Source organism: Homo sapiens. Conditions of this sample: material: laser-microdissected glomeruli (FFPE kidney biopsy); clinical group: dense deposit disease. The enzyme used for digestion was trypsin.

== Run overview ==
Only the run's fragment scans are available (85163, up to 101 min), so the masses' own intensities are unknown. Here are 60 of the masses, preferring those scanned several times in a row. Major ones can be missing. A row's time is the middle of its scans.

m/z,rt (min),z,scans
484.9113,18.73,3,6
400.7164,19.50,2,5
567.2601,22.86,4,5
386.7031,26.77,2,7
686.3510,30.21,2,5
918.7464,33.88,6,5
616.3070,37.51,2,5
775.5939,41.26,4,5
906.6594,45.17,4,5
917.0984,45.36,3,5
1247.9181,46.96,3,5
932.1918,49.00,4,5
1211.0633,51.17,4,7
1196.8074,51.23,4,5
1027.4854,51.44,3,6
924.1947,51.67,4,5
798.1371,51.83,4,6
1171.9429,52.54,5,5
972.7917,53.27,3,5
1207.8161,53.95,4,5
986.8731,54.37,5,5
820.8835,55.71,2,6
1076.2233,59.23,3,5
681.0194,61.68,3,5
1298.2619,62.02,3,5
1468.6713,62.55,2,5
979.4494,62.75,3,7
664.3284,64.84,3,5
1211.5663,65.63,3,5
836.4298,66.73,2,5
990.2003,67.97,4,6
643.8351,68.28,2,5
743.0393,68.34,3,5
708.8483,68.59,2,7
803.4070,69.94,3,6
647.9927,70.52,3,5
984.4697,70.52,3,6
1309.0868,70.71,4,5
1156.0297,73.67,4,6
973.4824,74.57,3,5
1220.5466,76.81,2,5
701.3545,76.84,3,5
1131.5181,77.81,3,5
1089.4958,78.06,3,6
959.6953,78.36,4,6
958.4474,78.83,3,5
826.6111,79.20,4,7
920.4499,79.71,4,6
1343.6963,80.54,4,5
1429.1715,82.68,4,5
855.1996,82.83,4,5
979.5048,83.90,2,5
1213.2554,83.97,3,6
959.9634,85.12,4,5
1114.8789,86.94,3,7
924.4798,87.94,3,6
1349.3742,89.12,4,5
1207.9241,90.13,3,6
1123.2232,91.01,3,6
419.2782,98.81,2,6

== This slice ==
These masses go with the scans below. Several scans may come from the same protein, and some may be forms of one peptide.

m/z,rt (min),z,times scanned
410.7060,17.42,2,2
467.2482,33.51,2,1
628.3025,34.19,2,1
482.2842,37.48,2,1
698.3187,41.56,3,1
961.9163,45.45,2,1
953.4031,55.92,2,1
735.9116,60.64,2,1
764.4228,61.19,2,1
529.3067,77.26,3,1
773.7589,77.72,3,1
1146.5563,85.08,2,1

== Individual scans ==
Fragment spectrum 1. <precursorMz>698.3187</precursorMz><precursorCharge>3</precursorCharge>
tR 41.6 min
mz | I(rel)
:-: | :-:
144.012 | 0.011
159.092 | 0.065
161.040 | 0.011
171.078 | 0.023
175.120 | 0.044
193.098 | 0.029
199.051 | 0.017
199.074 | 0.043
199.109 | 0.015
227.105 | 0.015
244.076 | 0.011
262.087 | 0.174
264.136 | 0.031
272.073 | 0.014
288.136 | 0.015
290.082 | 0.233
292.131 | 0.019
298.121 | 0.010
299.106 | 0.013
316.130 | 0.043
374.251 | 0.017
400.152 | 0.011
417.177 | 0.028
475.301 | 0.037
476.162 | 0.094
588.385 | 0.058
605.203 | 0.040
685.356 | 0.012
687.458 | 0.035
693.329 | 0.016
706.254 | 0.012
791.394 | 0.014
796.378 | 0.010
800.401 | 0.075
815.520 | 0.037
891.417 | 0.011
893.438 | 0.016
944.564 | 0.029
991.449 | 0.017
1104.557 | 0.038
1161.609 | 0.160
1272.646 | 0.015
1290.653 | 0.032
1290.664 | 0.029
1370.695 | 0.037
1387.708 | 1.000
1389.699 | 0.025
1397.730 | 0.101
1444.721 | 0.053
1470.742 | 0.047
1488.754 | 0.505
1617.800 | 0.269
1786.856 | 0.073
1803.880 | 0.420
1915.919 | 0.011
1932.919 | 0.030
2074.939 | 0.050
Assigned peaks:
159.092,imm W
175.120,y1+
199.109,int. TP
227.105,int. PE
262.087,a2+
272.073,b2-H2O+
288.136,int. EW-CO
290.082,b2+
298.121,int. EW-H2O
316.130,int. EW
374.251,y3+
417.177,int. WET
475.301,y4+
476.162,b3+
588.385,y5+
605.203,b4+
685.356,y12-H2O++
687.458,y6+
706.254,b5+
800.401,y14-H2O++
815.520,y7+
893.438,y15-H2O++
944.564,y8+
1161.609,y10+
1272.646,y11-H2O+
1290.653,y11+
1387.708,y12+
1470.742,y13-H2O+
1488.754,y13+
1617.800,y14+
1786.856,y15-NH3+
1803.880,y15+
1932.919,y16+
Best hit: C[Carbamidomethyl]EWETPEGC[Carbamidomethyl]EQVLTGK[Methyl]R 0.90

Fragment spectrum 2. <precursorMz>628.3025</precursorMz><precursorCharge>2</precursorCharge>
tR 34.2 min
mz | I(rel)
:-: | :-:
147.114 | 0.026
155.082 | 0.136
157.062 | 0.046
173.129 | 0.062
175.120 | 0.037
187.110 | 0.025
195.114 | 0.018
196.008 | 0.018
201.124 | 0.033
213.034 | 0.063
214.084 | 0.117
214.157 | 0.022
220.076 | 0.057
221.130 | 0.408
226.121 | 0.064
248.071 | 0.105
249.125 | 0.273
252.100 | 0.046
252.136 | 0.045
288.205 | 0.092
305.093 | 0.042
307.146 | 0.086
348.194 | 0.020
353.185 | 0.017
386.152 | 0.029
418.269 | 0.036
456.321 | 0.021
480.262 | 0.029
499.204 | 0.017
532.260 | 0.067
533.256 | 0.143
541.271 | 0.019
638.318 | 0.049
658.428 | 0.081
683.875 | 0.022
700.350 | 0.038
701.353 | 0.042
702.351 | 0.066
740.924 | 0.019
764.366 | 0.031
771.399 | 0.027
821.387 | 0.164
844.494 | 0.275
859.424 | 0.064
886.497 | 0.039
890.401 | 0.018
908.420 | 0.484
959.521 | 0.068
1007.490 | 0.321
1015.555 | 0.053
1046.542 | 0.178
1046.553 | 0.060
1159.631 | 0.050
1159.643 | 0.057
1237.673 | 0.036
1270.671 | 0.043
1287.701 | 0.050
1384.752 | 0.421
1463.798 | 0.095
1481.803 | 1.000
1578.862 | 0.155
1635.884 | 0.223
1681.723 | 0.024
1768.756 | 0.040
Assigned peaks:
147.114,y1+
221.130,a2+
249.125,b2+
348.194,b3+
418.269,y4+
764.366,y7+
821.387,y8+
890.401,y9-H2O+
908.420,y9+
1007.490,y10+
Best hit: TFVSGAC[Carbamidomethyl]DASIK 0.99

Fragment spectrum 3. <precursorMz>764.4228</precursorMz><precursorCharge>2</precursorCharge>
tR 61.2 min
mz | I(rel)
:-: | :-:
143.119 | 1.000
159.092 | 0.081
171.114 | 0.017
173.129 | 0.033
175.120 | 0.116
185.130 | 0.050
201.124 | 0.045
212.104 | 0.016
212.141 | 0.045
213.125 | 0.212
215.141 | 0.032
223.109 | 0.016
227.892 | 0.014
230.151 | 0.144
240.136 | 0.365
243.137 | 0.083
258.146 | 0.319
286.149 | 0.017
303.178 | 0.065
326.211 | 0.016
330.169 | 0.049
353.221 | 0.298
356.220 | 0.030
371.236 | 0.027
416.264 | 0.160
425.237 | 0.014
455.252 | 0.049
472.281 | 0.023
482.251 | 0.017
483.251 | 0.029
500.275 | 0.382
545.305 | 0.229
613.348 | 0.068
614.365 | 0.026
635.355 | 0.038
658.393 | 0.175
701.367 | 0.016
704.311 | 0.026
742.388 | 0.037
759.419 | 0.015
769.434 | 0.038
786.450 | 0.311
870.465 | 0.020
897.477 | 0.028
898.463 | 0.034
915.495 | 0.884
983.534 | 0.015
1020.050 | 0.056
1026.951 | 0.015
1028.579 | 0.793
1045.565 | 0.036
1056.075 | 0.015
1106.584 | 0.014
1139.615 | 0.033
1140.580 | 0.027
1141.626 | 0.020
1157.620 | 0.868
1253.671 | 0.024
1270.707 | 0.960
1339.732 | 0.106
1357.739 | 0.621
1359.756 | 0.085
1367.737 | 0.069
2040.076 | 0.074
Assigned peaks:
143.119,a1+
171.114,b1+
173.129,int. SL-CO
175.120,y1+
201.124,int. SL
215.141,int. LE-CO
230.151,a2+
240.136,b2-H2O+
243.137,int. LE
258.146,b2+
286.149,y2-NH3+
303.178,y2+
330.169,int. SLE
353.221,b3-H2O+
356.220,int. LEI
416.264,y3+
472.281,a4+
500.275,b4+
545.305,y4+
658.393,y5+
786.450,y6+
870.465,b7+
897.477,y7-H2O+
898.463,y7-NH3+
915.495,y7+
1028.579,y8+
1139.615,y9-H2O+
1157.620,y9+
1253.671,y10-NH3+
1270.707,y10+
1339.732,y11-H2O+
1357.739,y11+
Best hit: [Carbamidomethyl]-LSLEIEQLELQR 0.85

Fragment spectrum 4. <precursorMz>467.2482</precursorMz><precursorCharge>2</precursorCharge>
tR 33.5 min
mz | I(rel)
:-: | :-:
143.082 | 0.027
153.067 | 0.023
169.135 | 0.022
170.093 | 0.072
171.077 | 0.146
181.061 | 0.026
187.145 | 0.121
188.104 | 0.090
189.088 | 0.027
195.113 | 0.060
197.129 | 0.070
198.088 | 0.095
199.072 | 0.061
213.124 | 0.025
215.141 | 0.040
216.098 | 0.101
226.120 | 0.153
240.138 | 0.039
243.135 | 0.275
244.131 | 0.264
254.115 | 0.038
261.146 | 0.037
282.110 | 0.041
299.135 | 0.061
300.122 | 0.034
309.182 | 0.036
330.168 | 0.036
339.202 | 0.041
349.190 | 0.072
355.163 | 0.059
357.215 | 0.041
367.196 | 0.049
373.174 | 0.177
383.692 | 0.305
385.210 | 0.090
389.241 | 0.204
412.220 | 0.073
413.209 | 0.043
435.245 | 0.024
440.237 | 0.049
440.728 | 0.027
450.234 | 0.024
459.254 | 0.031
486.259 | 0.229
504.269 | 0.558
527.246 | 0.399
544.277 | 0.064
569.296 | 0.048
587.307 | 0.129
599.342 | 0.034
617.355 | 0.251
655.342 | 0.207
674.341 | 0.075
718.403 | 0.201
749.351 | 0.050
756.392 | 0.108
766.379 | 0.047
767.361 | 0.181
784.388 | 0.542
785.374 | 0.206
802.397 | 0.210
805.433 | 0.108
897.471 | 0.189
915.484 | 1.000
Assigned peaks:
171.077,int. ST-H2O
187.145,int. TL-CO
188.104,a2+
189.088,int. ST
197.129,int. TL-H2O
198.088,b2-H2O+
199.072,b2-NH3+
215.141,int. TL
216.098,b2+
243.135,y2-H2O+
244.131,int. DK
261.146,y2+
299.135,b3-H2O+
300.122,b3-NH3+
309.182,y5++
330.168,int. TLD
355.163,int. DKE-H2O
357.215,int. LDK
373.174,int. DKE
389.241,y3+
412.220,b4-H2O+
413.209,b4-NH3+
486.259,y4-H2O+
504.269,y4+
527.246,b5-H2O+
599.342,y5-H2O+
617.355,y5+
655.342,b6-H2O+
718.403,y6+
784.388,b7-H2O+
785.374,b7-NH3+
802.397,b7+
805.433,y7+
Best hit: QSTLDKEL 0.99

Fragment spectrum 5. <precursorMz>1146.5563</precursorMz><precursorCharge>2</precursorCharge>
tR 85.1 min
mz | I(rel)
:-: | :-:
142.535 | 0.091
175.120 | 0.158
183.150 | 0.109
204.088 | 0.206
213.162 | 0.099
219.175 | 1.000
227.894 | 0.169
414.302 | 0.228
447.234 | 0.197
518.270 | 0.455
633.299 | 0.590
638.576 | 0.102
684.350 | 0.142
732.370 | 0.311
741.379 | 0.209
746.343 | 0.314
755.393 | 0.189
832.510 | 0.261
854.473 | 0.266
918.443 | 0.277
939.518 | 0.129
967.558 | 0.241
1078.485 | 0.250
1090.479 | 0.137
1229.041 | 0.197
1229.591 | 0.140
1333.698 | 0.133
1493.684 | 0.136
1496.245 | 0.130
Assigned peaks: none
Best hit: no confident match

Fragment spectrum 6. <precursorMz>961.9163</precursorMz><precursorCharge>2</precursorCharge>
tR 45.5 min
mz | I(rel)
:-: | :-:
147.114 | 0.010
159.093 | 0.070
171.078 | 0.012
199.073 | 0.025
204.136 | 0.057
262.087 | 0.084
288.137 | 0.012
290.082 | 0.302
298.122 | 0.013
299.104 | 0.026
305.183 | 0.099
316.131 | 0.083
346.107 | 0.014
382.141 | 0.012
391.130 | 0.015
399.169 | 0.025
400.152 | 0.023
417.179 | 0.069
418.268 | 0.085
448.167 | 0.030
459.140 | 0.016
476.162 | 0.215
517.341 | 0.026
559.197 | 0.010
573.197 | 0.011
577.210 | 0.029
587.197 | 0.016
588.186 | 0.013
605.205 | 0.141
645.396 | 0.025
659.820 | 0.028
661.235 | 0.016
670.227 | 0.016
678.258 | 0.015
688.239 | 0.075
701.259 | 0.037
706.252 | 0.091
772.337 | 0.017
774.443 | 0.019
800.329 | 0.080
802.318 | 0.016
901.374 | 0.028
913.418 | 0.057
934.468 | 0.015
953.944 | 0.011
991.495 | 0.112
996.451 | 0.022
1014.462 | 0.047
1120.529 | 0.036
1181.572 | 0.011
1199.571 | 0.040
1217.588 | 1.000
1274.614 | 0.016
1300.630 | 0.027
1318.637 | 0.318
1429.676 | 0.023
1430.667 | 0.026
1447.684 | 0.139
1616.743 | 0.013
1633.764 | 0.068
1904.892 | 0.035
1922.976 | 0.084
Against scan 1, this peptide measures about 170.12 Da lighter. Shared peaks include scan 1's b2+, b3+, b4+ and b5+. Moved by the same mass: that scan's y3+ to 204.136 (y2+ here), y4+ to 305.183 (y3+ here), y5+ to 418.268 (y4+ here), y6+ to 517.341 (y5+ here), y7+ to 645.396 (y6+ here).
Assigned peaks:
147.114,y1+
159.093,imm W
204.136,y2+
262.087,a2+
288.137,int. EW-CO
290.082,b2+
298.122,int. EW-H2O
305.183,y3+
316.131,int. EW
399.169,int. WET-H2O
417.179,int. WET
418.268,y4+
448.167,a3+
476.162,b3+
517.341,y5+
573.197,int. PEGC[Carbamidomethyl]E
577.210,a4+
587.197,b4-H2O+
605.205,b4+
645.396,y6+
659.820,y12++
678.258,a5+
688.239,b5-H2O+
701.259,int. PEGC[Carbamidomethyl]EQ
706.252,b5+
774.443,y7+
934.468,y8+
991.495,y9+
1120.529,y10+
1199.571,y11-H2O+
1217.588,y11+
1300.630,y12-H2O+
1318.637,y12+
1429.676,y13-H2O+
1430.667,y13-NH3+
1447.684,y13+
1616.743,y14-NH3+
1633.764,y14+
Best hit: C[Carbamidomethyl]EWETPEGC[Carbamidomethyl]EQVLTGK 0.99

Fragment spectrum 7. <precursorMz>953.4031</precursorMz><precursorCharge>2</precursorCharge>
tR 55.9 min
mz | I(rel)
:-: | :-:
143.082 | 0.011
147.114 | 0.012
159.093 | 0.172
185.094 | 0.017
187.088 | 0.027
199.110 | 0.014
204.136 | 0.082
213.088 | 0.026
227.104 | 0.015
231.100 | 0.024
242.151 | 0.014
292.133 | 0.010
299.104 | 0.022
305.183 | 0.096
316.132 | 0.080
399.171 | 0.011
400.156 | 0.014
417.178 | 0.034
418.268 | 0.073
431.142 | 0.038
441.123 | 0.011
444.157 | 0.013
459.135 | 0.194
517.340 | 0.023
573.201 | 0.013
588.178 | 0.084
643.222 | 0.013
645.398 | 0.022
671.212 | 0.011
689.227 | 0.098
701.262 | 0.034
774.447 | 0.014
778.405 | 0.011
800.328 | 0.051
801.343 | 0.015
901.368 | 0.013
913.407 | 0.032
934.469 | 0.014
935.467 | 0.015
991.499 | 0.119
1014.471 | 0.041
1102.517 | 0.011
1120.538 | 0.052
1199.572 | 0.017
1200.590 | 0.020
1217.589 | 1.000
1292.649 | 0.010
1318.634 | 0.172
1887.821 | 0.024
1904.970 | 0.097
Compared with scan 6, the neutral mass is about 17.03 Da lighter. Recurring here: that scan's y5+, y6+, y7+, y8+, y9+, y10+, y11+ and y12+. Shifted by that mass: scan 6's b3+ to 459.135, b4+ to 588.178, b5+ to 689.227.
Assigned peaks:
147.114,y1+
159.093,imm W
199.110,int. TP
204.136,y2+
213.088,int. ET-H2O
227.104,int. PE
231.100,int. ET
305.183,y3+
316.132,int. EW
399.171,int. WET-H2O
417.178,int. WET
418.268,y4+
431.142,a3+
441.123,b3-H2O+
444.157,int. PEGC[Carbamidomethyl]
459.135,b3+
517.340,y5+
573.201,int. PEGC[Carbamidomethyl]E
588.178,b4+
645.398,y6+
671.212,b5-H2O+
689.227,b5+
701.262,int. PEGC[Carbamidomethyl]EQ
774.447,y7+
934.469,y8+
935.467,y8+ 13C
991.499,y9+
1102.517,y10-H2O+
1120.538,y10+
1199.572,y11-H2O+
1217.589,y11+
1318.634,y12+
Best hit: C[Pyro-carbamidomethyl]EWETPEGC[Carbamidomethyl]EQVLTGK 0.70

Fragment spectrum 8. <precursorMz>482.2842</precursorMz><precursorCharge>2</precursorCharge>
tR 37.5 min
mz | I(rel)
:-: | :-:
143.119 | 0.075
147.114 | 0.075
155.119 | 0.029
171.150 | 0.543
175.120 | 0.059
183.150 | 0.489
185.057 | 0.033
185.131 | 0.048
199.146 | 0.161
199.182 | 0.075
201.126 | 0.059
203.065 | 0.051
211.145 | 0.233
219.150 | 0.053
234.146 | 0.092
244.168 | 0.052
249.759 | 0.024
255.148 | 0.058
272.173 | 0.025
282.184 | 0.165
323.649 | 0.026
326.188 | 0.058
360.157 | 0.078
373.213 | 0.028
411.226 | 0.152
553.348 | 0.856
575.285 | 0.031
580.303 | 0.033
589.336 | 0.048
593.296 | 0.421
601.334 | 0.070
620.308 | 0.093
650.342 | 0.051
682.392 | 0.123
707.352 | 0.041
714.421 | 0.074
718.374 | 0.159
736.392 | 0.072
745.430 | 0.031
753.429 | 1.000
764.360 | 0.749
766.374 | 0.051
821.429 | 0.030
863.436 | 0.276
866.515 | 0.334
Assigned peaks:
175.120,y1+
183.150,a2+
185.131,int. LA
211.145,b2+
255.148,y2-NH3+
272.173,y2+
282.184,b3+
326.188,y3-NH3+
411.226,b4+
553.348,y5+
682.392,y6+
753.429,y7+
866.515,y8+
Best hit: PLAEPLAPR 0.99

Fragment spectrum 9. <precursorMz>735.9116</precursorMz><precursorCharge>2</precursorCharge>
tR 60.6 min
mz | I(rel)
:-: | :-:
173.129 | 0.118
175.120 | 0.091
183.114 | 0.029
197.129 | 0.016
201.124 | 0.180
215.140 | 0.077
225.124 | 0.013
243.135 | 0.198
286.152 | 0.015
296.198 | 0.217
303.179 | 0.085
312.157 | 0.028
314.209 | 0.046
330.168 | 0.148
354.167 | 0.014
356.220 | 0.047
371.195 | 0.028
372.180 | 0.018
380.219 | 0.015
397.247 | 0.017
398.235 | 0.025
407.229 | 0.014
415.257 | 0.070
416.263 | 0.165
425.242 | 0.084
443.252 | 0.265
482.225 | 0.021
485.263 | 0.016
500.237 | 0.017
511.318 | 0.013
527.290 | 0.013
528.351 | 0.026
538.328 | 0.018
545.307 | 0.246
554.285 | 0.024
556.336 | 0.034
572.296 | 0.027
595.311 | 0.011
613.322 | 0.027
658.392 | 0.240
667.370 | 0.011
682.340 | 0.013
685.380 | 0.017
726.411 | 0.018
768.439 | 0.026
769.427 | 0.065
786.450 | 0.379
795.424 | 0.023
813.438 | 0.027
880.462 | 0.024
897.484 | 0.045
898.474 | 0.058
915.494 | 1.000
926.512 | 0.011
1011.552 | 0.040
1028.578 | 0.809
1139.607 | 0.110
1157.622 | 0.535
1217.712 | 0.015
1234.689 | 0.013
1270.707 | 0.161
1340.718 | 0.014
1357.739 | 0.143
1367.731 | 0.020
Relative to scan 3, the neutral mass is about 57.02 Da lighter. Shared peaks include scan 3's y4+, y5+, y6+, y7+, y8+, y9+, y10+ and y11+. Moved by the same mass: scan 3's b2+ to 201.124, b4+ to 443.252, b7+ to 813.438.
Assigned peaks:
173.129,a2+
175.120,y1+
183.114,b2-H2O+
201.124,b2+
215.140,int. LE-CO
225.124,int. LE-H2O
243.135,int. LE
286.152,y2-NH3+
296.198,b3-H2O+
303.179,y2+
312.157,int. SLE-H2O
314.209,b3+
330.168,int. SLE
354.167,int. EIE-H2O
356.220,int. LEI
371.195,int. IEQ
372.180,int. EIE
415.257,a4+
416.263,y3+
425.242,b4-H2O+
443.252,b4+
485.263,int. LEIE
500.237,int. EIEQ
538.328,b5-H2O+
545.307,y4+
556.336,b5+
658.392,y5+
667.370,b6-H2O+
685.380,b6+
768.439,y6-H2O+
769.427,y6-NH3+
786.450,y6+
795.424,b7-H2O+
813.438,b7+
897.484,y7-H2O+
898.474,y7-NH3+
915.494,y7+
1011.552,y8-NH3+
1028.578,y8+
1139.607,y9-H2O+
1157.622,y9+
1270.707,y10+
1340.718,y11-NH3+
1357.739,y11+
Best hit: LSLEIEQLELQR 0.99

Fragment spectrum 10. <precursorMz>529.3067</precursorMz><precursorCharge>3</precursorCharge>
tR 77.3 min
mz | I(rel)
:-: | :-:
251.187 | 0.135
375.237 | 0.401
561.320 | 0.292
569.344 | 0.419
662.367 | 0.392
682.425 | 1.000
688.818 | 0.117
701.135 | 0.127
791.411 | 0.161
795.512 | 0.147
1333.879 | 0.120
Assigned peaks:
375.237,y3+
561.320,y4+
569.344,b5+
662.367,y5+
682.425,b6+
791.411,y6+
795.512,b7+
Best hit: ARLDLLLETWISR 0.99

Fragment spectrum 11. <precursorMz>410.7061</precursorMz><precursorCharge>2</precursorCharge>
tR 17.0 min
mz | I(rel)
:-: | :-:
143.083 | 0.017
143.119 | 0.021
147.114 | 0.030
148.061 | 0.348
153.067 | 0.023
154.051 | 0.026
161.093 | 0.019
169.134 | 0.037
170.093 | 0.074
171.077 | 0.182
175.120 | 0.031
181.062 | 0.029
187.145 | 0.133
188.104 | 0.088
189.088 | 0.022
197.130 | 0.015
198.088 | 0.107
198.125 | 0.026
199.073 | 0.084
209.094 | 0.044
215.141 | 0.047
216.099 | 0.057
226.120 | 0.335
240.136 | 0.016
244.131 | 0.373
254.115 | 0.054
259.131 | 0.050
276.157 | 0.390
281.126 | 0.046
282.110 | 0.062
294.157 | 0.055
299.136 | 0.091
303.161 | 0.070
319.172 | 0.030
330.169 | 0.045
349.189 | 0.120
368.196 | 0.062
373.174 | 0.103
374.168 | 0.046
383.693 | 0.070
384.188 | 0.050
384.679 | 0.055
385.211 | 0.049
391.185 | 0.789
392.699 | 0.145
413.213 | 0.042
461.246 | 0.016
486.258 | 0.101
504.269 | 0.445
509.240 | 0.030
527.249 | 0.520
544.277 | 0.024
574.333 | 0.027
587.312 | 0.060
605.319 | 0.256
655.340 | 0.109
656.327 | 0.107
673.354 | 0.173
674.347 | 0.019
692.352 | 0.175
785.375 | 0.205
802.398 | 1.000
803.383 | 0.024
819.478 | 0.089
Compared with scan 4, this peptide measures about 113.08 Da lighter. The peaks in common include scan 4's b2+. Moved by the same mass: scan 4's y2+ to 148.061 (y1+ here), y3+ to 276.157 (y2+ here), y4+ to 391.185 (y3+ here), y5+ to 504.269 (y4+ here), y6+ to 605.319 (y5+ here).
Assigned peaks:
148.061,y1+
161.093,int. ST-CO
171.077,int. ST-H2O
187.145,int. TL-CO
188.104,a2+
189.088,int. ST
197.130,int. TL-H2O
198.088,b2-H2O+
199.073,b2-NH3+
215.141,int. TL
216.099,b2+
244.131,int. DK
259.131,y2-NH3+
276.157,y2+
294.157,y5-H2O++
299.136,b3-H2O+
303.161,y5++
330.169,int. TLD
373.174,y3-H2O+
391.185,y3+
486.258,y4-H2O+
504.269,y4+
527.249,b5-H2O+
587.312,y5-H2O+
605.319,y5+
655.340,b6-H2O+
656.327,b6-NH3+
673.354,b6+
692.352,y6+
Best hit: QSTLDKE 0.99

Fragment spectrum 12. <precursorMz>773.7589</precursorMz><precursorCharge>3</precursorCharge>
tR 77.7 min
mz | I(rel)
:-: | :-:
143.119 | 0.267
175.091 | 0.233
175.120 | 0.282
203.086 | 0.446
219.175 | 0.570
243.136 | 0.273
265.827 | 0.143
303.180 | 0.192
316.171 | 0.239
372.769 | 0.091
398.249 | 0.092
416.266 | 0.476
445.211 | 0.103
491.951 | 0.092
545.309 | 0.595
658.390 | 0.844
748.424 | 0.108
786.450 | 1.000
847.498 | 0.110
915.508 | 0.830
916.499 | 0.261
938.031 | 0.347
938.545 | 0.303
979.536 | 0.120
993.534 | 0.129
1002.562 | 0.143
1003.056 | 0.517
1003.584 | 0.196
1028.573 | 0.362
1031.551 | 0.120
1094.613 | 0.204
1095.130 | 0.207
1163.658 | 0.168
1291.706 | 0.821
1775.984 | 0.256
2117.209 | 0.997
Relative to scan 3, this peptide measures about 791.42 Da heavier. Shared peaks include that scan's y1+, y2+, y3+, y4+, y5+, y6+, y7+ and y8+. Moved by the same mass: that scan's b4+ to 1291.706 (b11+ here).
Assigned peaks:
175.091,a2+
175.120,y1+
203.086,b2+
243.136,int. LE
303.180,y2+
316.171,b3+
416.266,y3+
445.211,b4+
545.309,y4+
658.390,y5+
786.450,y6+
915.508,y7+
938.031,y15++
993.534,y16-H2O++
1002.562,y16++
1028.573,y8+
1031.551,b9-H2O+
1094.613,y18++
1291.706,b11+
1775.984,y14+
2117.209,y17+
Best hit: MALEVYK[Methyl]LSLEIEQLELQR 0.75 / MALEVYKLSLE[Methyl]IEQLELQR 0.05

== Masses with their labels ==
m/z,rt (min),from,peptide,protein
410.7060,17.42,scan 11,QSTLDKE,C4BPA
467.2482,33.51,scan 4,QSTLDKEL,C4BPA
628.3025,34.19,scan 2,TFVSGAC[Carbamidomethyl]DASIK,GNB2
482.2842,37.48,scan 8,PLAEPLAPR,LFNG
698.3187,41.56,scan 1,C[Carbamidomethyl]EWETPEGC[Carbamidomethyl]EQVLTGK[Methyl]R,C4BPA
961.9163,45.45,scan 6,C[Carbamidomethyl]EWETPEGC[Carbamidomethyl]EQVLTGK,C4BPA
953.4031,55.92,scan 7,C[Pyro-carbamidomethyl]EWETPEGC[Carbamidomethyl]EQVLTGK (uncertain),"C4BPA, if the peptide is right"
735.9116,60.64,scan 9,LSLEIEQLELQR,C4BPA
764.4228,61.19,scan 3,[Carbamidomethyl]-LSLEIEQLELQR,C4BPA
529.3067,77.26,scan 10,ARLDLLLETWISR,LFNG
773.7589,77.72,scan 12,MALEVYK[Methyl]LSLEIEQLELQR (site uncertain),C4BPA
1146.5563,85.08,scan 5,unknown,-

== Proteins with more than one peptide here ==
- Scans 1, 3, 4, 6, 9, 11 and 12: 6 peptides of C4b-binding protein alpha chain (C4BPA, P04003). These scans cover residues 538-554, 567-585 and 590-597 of its 597 residues. Scan 7 may belong here too.
- Scans 8 and 10: 2 peptides of Beta-1,3-N-acetylglucosaminyltransferase lunatic fringe (LFNG, Q8NES3). These scans cover residues 105-113 and 128-140 of its 379 residues.